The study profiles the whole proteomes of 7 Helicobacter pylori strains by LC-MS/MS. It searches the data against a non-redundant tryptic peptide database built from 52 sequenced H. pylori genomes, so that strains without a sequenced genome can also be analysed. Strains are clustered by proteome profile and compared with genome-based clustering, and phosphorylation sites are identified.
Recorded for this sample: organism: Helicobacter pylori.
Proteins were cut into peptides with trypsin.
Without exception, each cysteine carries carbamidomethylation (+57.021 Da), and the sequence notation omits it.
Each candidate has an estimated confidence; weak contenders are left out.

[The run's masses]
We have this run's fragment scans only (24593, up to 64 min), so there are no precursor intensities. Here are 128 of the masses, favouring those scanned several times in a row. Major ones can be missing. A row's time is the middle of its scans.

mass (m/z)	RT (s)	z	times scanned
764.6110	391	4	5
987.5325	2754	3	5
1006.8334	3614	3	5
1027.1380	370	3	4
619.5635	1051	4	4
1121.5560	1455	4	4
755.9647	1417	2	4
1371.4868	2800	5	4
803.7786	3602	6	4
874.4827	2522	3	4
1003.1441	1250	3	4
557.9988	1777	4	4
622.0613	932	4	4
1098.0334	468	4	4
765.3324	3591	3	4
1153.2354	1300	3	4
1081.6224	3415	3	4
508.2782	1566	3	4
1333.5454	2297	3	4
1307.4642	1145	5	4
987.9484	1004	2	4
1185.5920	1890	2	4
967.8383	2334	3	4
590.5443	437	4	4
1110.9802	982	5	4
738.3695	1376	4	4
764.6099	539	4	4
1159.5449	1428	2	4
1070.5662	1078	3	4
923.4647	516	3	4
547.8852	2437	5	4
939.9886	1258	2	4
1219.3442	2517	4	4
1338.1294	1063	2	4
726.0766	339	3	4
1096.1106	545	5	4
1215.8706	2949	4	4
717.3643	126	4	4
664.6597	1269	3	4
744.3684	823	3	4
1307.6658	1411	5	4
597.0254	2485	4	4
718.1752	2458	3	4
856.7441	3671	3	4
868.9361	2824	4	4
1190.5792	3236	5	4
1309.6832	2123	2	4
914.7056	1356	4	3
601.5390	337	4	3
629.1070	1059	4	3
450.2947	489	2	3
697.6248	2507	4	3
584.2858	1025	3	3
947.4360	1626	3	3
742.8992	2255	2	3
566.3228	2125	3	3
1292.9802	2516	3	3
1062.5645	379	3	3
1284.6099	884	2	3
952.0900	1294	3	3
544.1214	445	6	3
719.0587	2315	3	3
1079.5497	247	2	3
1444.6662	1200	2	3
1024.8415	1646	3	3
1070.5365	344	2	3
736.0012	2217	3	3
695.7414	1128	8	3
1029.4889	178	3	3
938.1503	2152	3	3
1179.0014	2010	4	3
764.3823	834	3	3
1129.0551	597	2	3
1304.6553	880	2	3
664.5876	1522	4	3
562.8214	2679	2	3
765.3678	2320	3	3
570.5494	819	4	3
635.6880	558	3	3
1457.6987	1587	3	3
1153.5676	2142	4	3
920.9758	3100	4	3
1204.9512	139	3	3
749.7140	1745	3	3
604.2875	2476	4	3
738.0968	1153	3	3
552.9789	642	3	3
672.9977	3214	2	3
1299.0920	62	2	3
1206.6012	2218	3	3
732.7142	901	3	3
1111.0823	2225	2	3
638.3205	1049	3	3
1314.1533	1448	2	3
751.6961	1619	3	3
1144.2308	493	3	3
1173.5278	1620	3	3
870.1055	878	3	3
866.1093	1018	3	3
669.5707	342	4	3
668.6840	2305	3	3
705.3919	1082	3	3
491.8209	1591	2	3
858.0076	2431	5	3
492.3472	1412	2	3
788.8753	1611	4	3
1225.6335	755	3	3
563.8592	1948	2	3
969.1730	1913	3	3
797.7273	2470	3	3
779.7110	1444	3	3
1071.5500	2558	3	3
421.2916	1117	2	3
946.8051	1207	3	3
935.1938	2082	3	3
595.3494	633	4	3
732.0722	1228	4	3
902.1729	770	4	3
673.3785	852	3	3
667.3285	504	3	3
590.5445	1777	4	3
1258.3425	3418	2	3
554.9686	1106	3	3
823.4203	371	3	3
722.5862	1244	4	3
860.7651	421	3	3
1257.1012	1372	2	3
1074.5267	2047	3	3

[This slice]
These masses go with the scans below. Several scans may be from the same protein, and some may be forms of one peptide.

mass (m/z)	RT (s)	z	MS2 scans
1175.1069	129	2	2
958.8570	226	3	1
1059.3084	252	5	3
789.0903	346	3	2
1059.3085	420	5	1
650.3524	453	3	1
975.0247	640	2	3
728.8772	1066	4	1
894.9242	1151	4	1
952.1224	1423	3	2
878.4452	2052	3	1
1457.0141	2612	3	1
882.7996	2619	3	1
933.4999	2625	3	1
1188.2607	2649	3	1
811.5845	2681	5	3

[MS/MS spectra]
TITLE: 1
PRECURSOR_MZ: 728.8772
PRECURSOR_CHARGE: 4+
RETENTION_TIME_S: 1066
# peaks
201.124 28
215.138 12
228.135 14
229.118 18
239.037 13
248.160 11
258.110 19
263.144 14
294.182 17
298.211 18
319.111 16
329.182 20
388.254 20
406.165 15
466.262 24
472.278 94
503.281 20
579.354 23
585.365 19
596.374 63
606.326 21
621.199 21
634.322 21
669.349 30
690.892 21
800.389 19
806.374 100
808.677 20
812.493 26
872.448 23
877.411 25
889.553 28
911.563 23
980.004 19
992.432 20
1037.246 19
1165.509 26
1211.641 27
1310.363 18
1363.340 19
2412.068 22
What each peak is: 298.21 (b3+); 388.25 (y3+); 503.28 (y4+); 579.35 (b6-NH3+); 596.37 (b6+); 634.32 (y5+); 806.37 (y7+); 877.41 (y8+); 889.55 (b9-H2O+); 1165.51 (y11+)
Ranked matches:
  LAILNAPITLEDIQELSSNAGDMDLQK 0.90
Protein: DNA polymerase III subunit delta (HG562_06120, A0AAE7P4V7)

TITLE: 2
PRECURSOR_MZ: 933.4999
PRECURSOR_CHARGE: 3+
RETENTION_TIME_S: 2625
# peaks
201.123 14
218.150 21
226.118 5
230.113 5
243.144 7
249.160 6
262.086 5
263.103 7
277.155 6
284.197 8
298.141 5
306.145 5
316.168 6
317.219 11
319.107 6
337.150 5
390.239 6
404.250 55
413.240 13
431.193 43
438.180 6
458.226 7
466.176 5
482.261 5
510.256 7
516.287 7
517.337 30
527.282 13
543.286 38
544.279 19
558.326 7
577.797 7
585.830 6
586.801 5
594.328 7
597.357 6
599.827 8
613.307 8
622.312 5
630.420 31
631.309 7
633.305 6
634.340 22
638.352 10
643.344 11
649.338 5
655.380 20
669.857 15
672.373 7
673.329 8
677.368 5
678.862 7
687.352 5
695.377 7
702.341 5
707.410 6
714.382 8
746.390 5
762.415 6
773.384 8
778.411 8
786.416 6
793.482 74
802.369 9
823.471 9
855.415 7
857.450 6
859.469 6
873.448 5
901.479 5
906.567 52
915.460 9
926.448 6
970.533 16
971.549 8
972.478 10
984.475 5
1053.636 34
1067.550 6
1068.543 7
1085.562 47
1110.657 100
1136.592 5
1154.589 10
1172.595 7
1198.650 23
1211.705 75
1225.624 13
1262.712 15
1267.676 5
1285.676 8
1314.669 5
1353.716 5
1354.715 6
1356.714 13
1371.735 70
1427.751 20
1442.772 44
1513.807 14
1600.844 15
What each peak is: 201.12 (y2-NH3+); 218.15 (y2+); 230.11 (int(SAA)); 243.14 (int(NK)); 249.16 (int(IY-CO)); 262.09 (int(CT)); 263.10 (int(FD)); 277.16 (int(IY)); 284.20 (b3+); 306.15 (int(TGF)); 316.17 (int(PAF)); 317.22 (y3+); 319.11 (int(CTG)); 390.24 (int(IYL)); 404.25 (y4+); 413.24 (b4+); 431.19 (int(PAFD)); 466.18 (int(CTGF)); 510.26 (b5-NH3+); 517.34 (y5+); 527.28 (b5+); 543.29 (b10++); 544.28 (int(PAFDI)); 597.36 (y11-H2O++); 599.83 (b11++); 630.42 (y6+); 631.31 (int(PAFDIS)); 634.34 (b12-H2O++); 638.35 (b6-NH3+); 643.34 (b12++); 655.38 (b6+); 669.86 (b13-H2O++); 677.37 (y12-H2O++); 678.86 (b13++); 714.38 (b14++); 793.48 (y7+); 823.47 (b8+); 906.57 (y8+); 970.53 (b9+); 1053.64 (y9+); 1067.55 (b10-H2O+); 1068.54 (b10-NH3+); 1085.56 (b10+); 1110.66 (y10+); 1198.65 (b11+); 1211.71 (y11+); 1267.68 (b12-H2O+); 1285.68 (b12+); 1353.72 (y12-H2O+); 1354.72 (y12-NH3+); 1356.71 (b13+); 1371.74 (y12+); 1427.75 (b14+); 1442.77 (y13+); 1513.81 (y14+); 1600.84 (y15+)
Ranked matches:
  LGIENKPAFDISAACTGFIYLLSVAK 0.99
Protein: Beta-ketoacyl-[acyl-carrier-protein] synthase III (fabH, O24994)

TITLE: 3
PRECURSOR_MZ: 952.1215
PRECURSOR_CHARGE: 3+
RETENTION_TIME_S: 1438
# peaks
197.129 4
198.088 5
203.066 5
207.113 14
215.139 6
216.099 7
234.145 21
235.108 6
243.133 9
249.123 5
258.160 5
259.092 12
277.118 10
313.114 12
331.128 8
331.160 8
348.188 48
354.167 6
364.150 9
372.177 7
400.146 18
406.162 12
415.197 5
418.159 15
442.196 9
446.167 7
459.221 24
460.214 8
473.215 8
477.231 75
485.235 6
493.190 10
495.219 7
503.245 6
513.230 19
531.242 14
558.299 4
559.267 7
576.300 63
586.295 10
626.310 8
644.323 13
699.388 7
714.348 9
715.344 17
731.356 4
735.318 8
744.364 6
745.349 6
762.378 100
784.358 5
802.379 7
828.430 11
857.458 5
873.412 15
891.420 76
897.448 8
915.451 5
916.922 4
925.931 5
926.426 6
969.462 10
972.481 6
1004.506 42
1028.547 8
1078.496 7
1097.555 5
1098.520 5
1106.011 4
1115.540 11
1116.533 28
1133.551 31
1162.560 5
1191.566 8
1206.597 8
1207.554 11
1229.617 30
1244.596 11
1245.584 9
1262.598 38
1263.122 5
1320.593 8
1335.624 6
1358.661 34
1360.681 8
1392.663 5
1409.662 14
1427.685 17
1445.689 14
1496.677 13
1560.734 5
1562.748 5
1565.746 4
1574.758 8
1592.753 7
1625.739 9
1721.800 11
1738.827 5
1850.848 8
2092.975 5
What each peak is: 198.09 (int(SQ-H2O)); 203.07 (b2+); 207.11 (int(SF-CO)); 215.14 (int(LE-CO)); 216.10 (int(SQ)); 234.15 (y2+); 235.11 (int(SF)); 243.13 (int(LE)); 249.12 (int(FE-CO)); 259.09 (int(EE)); 277.12 (int(FE)); 313.11 (b3-H2O+); 331.13 (b3+); 331.16 (y3-NH3+); 348.19 (y3+); 354.17 (int(EEL-H2O)); 364.15 (int(ESF)); 372.18 (int(EEL)); 400.15 (b4-H2O+); 406.16 (int(FEE)); 415.20 (int(EWV)); 418.16 (b4+); 459.22 (y4-H2O+); 473.22 (int(STHF)); 477.23 (y4+); 485.24 (b9++); 493.19 (int(ESFE)); 503.25 (a5+); 513.23 (b5-H2O+); 531.24 (b5+); 559.27 (y5-NH3+); 576.30 (y5+); 626.31 (b6-H2O+); 644.32 (b6+); 714.35 (b13-H2O++); 731.36 (b7+); 744.36 (y6-H2O+); 745.35 (y6-NH3+); 762.38 (y6+); 873.41 (y7-H2O+); 891.42 (y7+); 916.92 (b16-H2O++); 925.93 (b16++); 926.43 (b16++ M+1); 969.46 (b9+); 1004.51 (y8+); 1098.52 (b10-H2O+); 1106.01 (y18++); 1115.54 (y9-H2O+); 1116.53 (b10+); 1133.55 (y9+); 1162.56 (y19++); 1229.62 (b11+); 1262.60 (y10+); 1358.66 (b12+); 1409.66 (y11+); 1427.69 (b13-H2O+); 1445.69 (b13+); 1496.68 (y12+); 1574.76 (b14-H2O+); 1592.75 (b14+); 1625.74 (y13+); 1721.80 (b15+); 1738.83 (y14+); 1850.85 (b16+); 2092.98 (b18+)
Ranked matches:
  DSQSLLSTHFLESFEELEWVENSK 0.99
Protein: Chlorohydrolase (BB451_01320, A0AB73SEJ7)

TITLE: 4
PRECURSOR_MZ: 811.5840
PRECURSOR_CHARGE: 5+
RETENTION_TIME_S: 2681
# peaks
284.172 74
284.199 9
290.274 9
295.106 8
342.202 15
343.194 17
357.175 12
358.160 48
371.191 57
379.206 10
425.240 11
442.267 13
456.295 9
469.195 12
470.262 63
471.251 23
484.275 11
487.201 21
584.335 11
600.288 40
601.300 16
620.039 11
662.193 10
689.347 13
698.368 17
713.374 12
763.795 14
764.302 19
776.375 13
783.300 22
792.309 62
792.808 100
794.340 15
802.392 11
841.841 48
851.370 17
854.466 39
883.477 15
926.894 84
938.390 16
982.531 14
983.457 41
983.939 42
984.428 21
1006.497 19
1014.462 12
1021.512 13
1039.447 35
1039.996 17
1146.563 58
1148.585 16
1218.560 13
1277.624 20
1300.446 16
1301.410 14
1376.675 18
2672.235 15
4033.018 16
What each peak is: 284.17 (y2+); 284.20 (int(ILG)); 342.20 (int(EIV)); 358.16 (int(LED)); 371.19 (b4+); 442.27 (a5+); 470.26 (b5+); 487.20 (int(ELED)); 698.37 (b7+); 763.80 (y13++); 764.30 (y13++ M+1); 783.30 (y14-H2O++); 792.31 (y14++); 792.81 (y14++ M+1); 841.84 (y15++); 854.47 (b9+); 926.89 (y17++); 1040.00 (y19++); 1146.56 (b11+); 1218.56 (y22++); 1277.62 (b12+); 1376.68 (b13+)
Ranked matches:
  GAEIVLDGVEYMVLELEDILGIVGSGSCCHTNSHDHK 0.90
Protein: 10 kDa chaperonin (hspA, Q6A0R4)

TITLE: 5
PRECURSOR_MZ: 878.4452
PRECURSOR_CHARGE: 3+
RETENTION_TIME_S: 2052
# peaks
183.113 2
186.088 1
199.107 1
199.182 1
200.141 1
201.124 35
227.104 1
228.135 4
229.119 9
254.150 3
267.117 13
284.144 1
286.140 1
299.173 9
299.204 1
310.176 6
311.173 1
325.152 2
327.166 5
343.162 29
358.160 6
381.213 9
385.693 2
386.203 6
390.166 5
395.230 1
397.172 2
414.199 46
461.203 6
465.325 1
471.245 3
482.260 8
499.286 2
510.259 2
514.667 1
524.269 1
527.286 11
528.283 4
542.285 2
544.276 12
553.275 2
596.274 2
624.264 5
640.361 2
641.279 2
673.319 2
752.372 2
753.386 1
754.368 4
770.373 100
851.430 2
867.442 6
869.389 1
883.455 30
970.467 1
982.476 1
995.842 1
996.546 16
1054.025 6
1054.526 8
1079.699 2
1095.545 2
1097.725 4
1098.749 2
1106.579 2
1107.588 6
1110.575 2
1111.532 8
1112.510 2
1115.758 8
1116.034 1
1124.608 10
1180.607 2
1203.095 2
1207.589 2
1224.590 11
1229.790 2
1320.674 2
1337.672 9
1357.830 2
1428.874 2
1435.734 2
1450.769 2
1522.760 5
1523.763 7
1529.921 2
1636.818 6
What each peak is: -
Ranked matches: no peptide assigned

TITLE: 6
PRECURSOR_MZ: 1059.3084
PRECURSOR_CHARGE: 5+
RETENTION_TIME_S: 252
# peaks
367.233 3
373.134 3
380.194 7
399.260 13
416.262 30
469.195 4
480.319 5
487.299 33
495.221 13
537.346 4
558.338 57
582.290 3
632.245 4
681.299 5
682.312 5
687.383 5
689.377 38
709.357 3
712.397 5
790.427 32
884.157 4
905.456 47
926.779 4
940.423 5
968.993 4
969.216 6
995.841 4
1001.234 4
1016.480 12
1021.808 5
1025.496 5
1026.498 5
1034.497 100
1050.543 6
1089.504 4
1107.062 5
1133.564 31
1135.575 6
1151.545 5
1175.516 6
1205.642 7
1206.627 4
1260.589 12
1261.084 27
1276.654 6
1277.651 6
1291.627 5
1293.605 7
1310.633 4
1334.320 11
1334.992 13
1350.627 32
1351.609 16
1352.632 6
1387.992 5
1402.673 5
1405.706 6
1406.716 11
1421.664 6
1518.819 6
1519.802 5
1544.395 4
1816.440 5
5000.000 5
What each peak is: -
Ranked matches: unidentified

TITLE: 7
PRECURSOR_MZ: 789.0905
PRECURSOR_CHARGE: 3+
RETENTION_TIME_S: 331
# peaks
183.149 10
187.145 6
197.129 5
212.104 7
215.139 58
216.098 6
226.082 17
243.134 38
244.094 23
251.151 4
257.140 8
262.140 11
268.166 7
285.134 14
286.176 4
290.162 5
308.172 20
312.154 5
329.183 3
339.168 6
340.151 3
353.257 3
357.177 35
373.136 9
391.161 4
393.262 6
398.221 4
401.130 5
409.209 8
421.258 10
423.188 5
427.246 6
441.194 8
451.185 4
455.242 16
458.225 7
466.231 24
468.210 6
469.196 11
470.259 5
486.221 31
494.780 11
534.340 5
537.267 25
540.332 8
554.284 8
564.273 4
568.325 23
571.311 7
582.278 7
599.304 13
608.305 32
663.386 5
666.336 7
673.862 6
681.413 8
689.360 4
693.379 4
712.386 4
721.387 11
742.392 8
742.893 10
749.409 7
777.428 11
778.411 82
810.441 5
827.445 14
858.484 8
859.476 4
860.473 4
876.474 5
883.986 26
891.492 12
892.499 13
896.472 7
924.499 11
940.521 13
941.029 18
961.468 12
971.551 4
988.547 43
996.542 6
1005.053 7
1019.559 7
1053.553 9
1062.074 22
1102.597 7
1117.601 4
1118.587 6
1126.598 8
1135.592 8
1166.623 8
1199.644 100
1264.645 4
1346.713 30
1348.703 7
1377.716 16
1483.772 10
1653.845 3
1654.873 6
What each peak is: 212.10 (int(PN)); 215.14 (a2+); 216.10 (int(EN-CO)); 226.08 (int(EN-H2O)); 243.13 (b2+); 244.09 (int(EN)); 251.15 (int(LH)); 257.14 (int(HF-CO)); 262.14 (y2+); 268.17 (int(PLG)); 285.13 (int(HF)); 308.17 (int(GLH)); 329.18 (a3+); 339.17 (b3-H2O+); 340.15 (b3-NH3+); 357.18 (b3+); 373.14 (int(ENE)); 391.16 (int(AGFD)); 398.22 (int(LHF)); 409.21 (y3+); 421.26 (int(LGLH)); 455.24 (int(GLHF)); 458.23 (a4+); 466.23 (y4+); 468.21 (b4-H2O+); 469.20 (b4-NH3+); 470.26 (int(NEIL)); 486.22 (b4+); 494.78 (y10++); 537.27 (y5+); 571.31 (a5+); 582.28 (b5-NH3+); 599.30 (b5+); 608.31 (y6+); 673.86 (y13++); 689.36 (b12++); 712.39 (b6+); 721.39 (y7+); 742.39 (y14++); 742.89 (y14++ M+1); 778.41 (y8+); 827.45 (y16++); 883.99 (y17++); 891.49 (y9+); 892.50 (y9+ M+1); 940.52 (y18++); 941.03 (y18++ M+1); 988.55 (y10+); 996.54 (y19-NH3++); 1005.05 (y19++); 1019.56 (b9+); 1053.55 (y20-NH3++); 1062.07 (y20++); 1102.60 (y11+); 1126.60 (y21++); 1166.62 (b10+); 1199.64 (y12+); 1346.71 (y13+); 1377.72 (b12+); 1483.77 (y14+)
Ranked matches:
  LENEILGLHFPNPLGLAAGFDK 0.99
Protein: Dihydroorotate dehydrogenase (quinone) (pyrD, O25655)

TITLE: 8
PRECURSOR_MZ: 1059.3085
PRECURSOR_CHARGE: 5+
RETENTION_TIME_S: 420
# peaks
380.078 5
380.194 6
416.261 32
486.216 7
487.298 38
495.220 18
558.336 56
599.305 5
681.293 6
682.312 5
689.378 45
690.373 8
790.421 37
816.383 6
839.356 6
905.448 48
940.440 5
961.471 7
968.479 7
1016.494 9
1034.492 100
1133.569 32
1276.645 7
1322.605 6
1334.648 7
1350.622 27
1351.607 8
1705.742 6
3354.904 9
What each peak is: -
Ranked matches: no peptide assigned

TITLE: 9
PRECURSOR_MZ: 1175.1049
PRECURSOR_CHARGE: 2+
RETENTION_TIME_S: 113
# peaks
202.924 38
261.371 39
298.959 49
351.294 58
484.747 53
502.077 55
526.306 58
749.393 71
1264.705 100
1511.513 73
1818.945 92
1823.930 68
What each peak is: 526.31 (b6+); 749.39 (y7+); 1264.71 (y12+); 1823.93 (y17+)
Ranked matches:
  GVAANLEEDSVGVIVFGFGNNIK 0.60
  something unlisted 0.40
Protein: ATP synthase subunit alpha (atpA, P55987), if the peptide is right

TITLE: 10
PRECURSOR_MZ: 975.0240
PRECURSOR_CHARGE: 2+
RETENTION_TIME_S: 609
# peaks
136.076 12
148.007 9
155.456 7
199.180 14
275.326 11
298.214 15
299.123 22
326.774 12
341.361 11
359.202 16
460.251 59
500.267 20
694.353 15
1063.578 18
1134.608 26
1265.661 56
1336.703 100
What each peak is: 199.18 (a2+); 298.21 (b3+); 359.20 (y3+); 460.25 (y4+); 500.27 (b5+); 1134.61 (y10+); 1265.66 (y11+); 1336.70 (y12+)
Ranked matches:
  LIADSIAMFEATLITPSR 0.90
Protein: Cytochrome-c peroxidase (EC518_04005, A0A438XQ41)

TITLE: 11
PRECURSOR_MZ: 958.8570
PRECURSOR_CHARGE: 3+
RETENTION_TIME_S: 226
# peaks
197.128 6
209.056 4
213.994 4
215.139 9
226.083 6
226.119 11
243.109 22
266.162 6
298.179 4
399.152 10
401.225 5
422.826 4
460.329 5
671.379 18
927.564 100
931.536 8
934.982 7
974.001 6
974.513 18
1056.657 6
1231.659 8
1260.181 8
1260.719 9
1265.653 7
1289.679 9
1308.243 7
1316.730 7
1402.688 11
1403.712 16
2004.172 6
What each peak is: 197.13 (int(IT-H2O)); 215.14 (int(IT)); 226.08 (b2-NH3+); 243.11 (b2+); 266.16 (int(HK)); 927.56 (y8+); 974.51 (b17++); 1260.18 (y22++); 1316.73 (y23++)
Ranked matches:
  NQIDDLEHVLLASFSHKPIITLSQR 0.60
  something unlisted 0.40
Protein: Adenosylmethionine-8-amino-7-oxononanoate aminotransferase (bioA, A0ABD6HJU1), if the peptide is right

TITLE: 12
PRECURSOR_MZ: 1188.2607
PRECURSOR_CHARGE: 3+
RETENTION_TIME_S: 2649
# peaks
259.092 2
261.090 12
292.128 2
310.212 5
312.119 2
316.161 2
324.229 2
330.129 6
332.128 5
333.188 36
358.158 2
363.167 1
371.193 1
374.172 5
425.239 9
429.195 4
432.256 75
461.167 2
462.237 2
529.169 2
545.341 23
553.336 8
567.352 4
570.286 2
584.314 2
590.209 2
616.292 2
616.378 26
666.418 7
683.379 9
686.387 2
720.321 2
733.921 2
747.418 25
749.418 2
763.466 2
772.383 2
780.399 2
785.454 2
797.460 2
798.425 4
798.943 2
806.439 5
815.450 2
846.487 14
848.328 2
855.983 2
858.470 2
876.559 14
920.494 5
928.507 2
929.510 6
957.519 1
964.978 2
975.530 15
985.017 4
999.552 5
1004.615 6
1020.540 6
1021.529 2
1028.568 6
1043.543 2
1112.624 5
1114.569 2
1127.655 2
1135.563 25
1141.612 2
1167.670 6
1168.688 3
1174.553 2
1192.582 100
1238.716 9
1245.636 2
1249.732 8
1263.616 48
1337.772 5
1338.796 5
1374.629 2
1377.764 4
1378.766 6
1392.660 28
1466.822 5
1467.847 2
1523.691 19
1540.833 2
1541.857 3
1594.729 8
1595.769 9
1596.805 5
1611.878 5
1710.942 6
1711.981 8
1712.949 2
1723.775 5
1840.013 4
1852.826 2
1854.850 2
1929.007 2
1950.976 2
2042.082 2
What each peak is: 259.09 (int(EE)); 261.09 (b2+); 292.13 (int(QY)); 310.21 (int(PIV)); 312.12 (int(EEA-H2O)); 316.16 (y3-NH3+); 324.23 (int(LPI)); 330.13 (int(EEA)); 332.13 (int(EAM)); 333.19 (y3+); 358.16 (int(VEE)); 363.17 (int(QYA)); 374.17 (b3+); 425.24 (int(PIVD)); 429.20 (int(AVEE)); 432.26 (y4+); 461.17 (int(EEAM)); 462.24 (int(QYAV)); 545.34 (y5+); 553.34 (int(PIVDK)); 584.31 (b5+); 616.38 (y6+); 683.38 (b6+); 686.39 (int(PLIQYA)); 747.42 (y7+); 780.40 (b7-H2O+); 806.44 (b14++); 846.49 (y8+); 855.98 (b15++); 920.49 (b16++); 957.52 (y9-H2O+); 975.53 (y9+); 985.02 (b17++); 1020.54 (b18++); 1135.56 (y10+); 1174.55 (y11-H2O+); 1192.58 (y11+); 1249.73 (b11+); 1263.62 (y12+); 1374.63 (y13-H2O+); 1377.76 (b12+); 1378.77 (b12+ M+1); 1392.66 (y13+); 1523.69 (y14+); 1540.83 (b13+); 1594.73 (y15+); 1611.88 (b14+); 1710.94 (b15+); 1723.78 (y16+); 1840.01 (b16+); 1852.83 (y17+)
Ranked matches:
  EMLPIVDKPLIQYAVEEAMEAGCEVMAIVTGR 0.98
Protein: UTP--glucose-1-phosphate uridylyltransferase (gtaB, A0AAD1DAV9)

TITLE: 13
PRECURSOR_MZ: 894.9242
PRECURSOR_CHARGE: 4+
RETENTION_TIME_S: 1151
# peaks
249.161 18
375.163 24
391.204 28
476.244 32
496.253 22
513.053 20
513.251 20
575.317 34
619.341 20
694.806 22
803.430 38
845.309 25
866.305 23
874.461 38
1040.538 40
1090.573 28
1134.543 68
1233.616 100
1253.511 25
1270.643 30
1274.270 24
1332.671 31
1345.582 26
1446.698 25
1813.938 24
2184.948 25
What each peak is: 375.16 (int(YPN)); 476.24 (y4+); 496.25 (int(PNVNA)); 575.32 (y5+); 803.43 (y7+); 874.46 (y8+); 1134.54 (y10+); 1233.62 (y11+); 1253.51 (b12+); 1332.67 (y12+)
Ranked matches:
  YDPSHPDANAQGYVAYPNVNAVVEMADLVEATR 0.90
Protein: Flagellar basal-body rod protein FlgC (flgC, A0A1A9H2Y0)

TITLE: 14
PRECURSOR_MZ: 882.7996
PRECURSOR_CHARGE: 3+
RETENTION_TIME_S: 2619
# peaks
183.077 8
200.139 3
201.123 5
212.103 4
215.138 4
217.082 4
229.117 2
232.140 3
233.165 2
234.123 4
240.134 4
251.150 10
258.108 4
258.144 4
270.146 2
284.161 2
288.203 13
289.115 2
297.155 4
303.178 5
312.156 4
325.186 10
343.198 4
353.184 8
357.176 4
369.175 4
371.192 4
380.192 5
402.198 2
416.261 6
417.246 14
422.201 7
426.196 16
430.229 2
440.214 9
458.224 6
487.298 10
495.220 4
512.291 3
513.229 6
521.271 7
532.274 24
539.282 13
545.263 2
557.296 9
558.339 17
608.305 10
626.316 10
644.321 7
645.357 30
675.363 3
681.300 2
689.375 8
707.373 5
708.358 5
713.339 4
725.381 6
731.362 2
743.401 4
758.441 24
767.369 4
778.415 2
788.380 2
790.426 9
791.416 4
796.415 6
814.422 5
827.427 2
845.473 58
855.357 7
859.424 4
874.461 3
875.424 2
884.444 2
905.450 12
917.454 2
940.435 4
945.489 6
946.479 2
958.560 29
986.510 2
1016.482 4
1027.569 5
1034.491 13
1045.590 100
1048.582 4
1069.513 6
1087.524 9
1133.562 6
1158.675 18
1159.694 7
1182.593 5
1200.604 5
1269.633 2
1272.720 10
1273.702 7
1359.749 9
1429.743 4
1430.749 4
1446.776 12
What each peak is: 183.08 (b2-H2O+); 201.12 (int(LS)); 217.08 (int(TD)); 229.12 (int(LD)); 240.13 (int(GLS-H2O)); 258.11 (b3+); 258.14 (int(GLS)); 288.20 (y2+); 289.12 (int(SSN)); 343.20 (a4+); 353.18 (b4-H2O+); 371.19 (b4+); 402.20 (int(LSSN)); 417.25 (y3+); 430.23 (a5+); 440.21 (b5-H2O+); 458.22 (b5+); 532.27 (y4+); 539.28 (b6-H2O+); 557.30 (b6+); 626.32 (b7-H2O+); 644.32 (b7+); 645.36 (y5+); 725.38 (b8-H2O+); 743.40 (b8+); 758.44 (y6+); 796.42 (b9-H2O+); 814.42 (b9+); 845.47 (y7+); 958.56 (y8+); 1027.57 (y9-H2O+); 1045.59 (y9+); 1069.51 (b12-H2O+); 1087.52 (b12+); 1158.68 (y10+); 1182.59 (b13-H2O+); 1200.60 (b13+); 1269.63 (b14-H2O+); 1272.72 (y11+); 1359.75 (y12+); 1429.74 (y13-NH3+); 1430.75 (y13-NH3+ M+1); 1446.78 (y13+)
Ranked matches:
  EAGLSVSVATDGLSSNISLSLLDELR 0.99
Protein: Chlorohydrolase (BB451_01320, A0AB73SEJ7)

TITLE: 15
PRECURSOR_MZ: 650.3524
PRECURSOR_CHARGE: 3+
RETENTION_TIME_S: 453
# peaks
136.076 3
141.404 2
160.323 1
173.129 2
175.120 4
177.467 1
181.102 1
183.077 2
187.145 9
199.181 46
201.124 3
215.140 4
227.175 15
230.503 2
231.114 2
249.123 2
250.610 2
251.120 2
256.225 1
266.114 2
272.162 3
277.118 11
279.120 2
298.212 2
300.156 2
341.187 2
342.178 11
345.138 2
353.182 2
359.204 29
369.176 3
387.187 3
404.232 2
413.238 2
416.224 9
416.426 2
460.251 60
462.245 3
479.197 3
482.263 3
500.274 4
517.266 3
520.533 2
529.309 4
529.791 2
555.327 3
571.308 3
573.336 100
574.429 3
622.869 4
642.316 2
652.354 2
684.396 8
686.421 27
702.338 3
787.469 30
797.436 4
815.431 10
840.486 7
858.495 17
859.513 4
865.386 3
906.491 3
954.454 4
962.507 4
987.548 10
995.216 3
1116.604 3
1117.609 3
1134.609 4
Same neutral mass as scan 10, in a different charge state, but 3 min earlier. Recurring here: scan 10's b3+, b5+, y3+, y4+ and y10+.
What each peak is: 173.13 (int(SI-CO)); 175.12 (y1+); 187.15 (int(TL-CO)); 199.18 (a2+); 201.12 (int(SI)); 215.14 (int(TL)); 227.18 (b2+); 249.12 (int(FE-CO)); 272.16 (int(SIA)); 277.12 (int(FE)); 298.21 (b3+); 300.16 (int(IAD)); 341.19 (y3-H2O+); 342.18 (y3-NH3+); 359.20 (y3+); 387.19 (int(IADS)); 413.24 (b4+); 460.25 (y4+); 479.20 (int(AMFE)); 482.26 (b5-H2O+); 500.27 (b5+); 555.33 (y5-H2O+); 573.34 (y5+); 684.40 (b7+); 686.42 (y6+); 787.47 (y7+); 797.44 (b8-H2O+); 815.43 (b8+); 840.49 (y8-H2O+); 858.50 (y8+); 962.51 (b9+); 987.55 (y9+); 1116.60 (y10-H2O+); 1117.61 (y10-NH3+); 1134.61 (y10+)
Ranked matches:
  LIADSIAMFEATLITPSR 0.99
Protein: Cytochrome-c peroxidase (EC518_04005, A0A438XQ41)

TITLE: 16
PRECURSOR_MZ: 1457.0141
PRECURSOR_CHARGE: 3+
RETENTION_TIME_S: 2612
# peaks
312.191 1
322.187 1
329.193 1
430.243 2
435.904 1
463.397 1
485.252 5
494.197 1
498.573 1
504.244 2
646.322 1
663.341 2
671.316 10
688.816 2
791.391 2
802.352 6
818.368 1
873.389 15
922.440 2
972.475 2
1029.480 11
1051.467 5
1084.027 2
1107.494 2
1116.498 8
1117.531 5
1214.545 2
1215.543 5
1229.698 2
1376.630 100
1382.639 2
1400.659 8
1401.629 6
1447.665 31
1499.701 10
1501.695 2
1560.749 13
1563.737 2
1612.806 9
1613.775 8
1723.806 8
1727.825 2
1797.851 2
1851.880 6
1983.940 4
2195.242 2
What each peak is: 322.19 (y2+); 485.25 (y3+); 504.24 (int(PYSGV)); 663.34 (b5+); 671.32 (y5+); 688.82 (y12++); 791.39 (b7+); 802.35 (y6+); 873.39 (y7+); 922.44 (b8+); 972.48 (y8+); 1029.48 (y9+); 1051.47 (b9+); 1116.50 (y10+); 1214.55 (b10+); 1376.63 (y12+); 1382.64 (b12-H2O+); 1400.66 (b12+); 1447.67 (y13+); 1499.70 (b13+); 1560.75 (y14+); 1612.81 (b14+); 1723.81 (y15+); 1797.85 (b16+); 1851.88 (y16+)
Ranked matches:
  KLEEYGAMEYSVVINASASDSAAMQYLAPYSGVAMGEYFR 0.99
Protein: ATP synthase subunit alpha (atpA, P55987)

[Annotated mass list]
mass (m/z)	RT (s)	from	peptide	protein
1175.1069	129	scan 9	GVAANLEEDSVGVIVFGFGNNIK (uncertain)	atpA, if the peptide is right
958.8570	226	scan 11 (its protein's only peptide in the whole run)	NQIDDLEHVLLASFSHKPIITLSQR (uncertain)	bioA, if the peptide is right (rests on one peptide)
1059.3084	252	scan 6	unknown	-
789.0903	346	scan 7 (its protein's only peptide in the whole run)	LENEILGLHFPNPLGLAAGFDK	pyrD (rests on one peptide)
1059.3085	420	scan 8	unknown	-
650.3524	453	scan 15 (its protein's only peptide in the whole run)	LIADSIAMFEATLITPSR	Cytochrome-c peroxidase (A0A438XQ41) (rests on one peptide)
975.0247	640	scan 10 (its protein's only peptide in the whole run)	LIADSIAMFEATLITPSR	Cytochrome-c peroxidase (A0A438XQ41) (rests on one peptide)
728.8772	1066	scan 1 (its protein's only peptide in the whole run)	LAILNAPITLEDIQELSSNAGDMDLQK	DNA polymerase III subunit delta (A0AAE7P4V7) (rests on one peptide)
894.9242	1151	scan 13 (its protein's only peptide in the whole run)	YDPSHPDANAQGYVAYPNVNAVVEMADLVEATR	flgC (rests on one peptide)
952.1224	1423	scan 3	DSQSLLSTHFLESFEELEWVENSK	Chlorohydrolase (A0AB73SEJ7)
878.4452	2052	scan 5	unknown	-
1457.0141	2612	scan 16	KLEEYGAMEYSVVINASASDSAAMQYLAPYSGVAMGEYFR	atpA
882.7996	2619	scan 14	EAGLSVSVATDGLSSNISLSLLDELR	Chlorohydrolase (A0AB73SEJ7)
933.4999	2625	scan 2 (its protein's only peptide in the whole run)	LGIENKPAFDISAACTGFIYLLSVAK	fabH (rests on one peptide)
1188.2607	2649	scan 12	EMLPIVDKPLIQYAVEEAMEAGCEVMAIVTGR	gtaB
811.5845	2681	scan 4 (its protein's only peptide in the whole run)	GAEIVLDGVEYMVLELEDILGIVGSGSCCHTNSHDHK	hspA (rests on one peptide)

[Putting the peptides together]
- Scans 3 and 14: 2 peptides of Chlorohydrolase (BB451_01320, A0AB73SEJ7). These scans cover residues 199-222 and 304-329 of its 409 residues.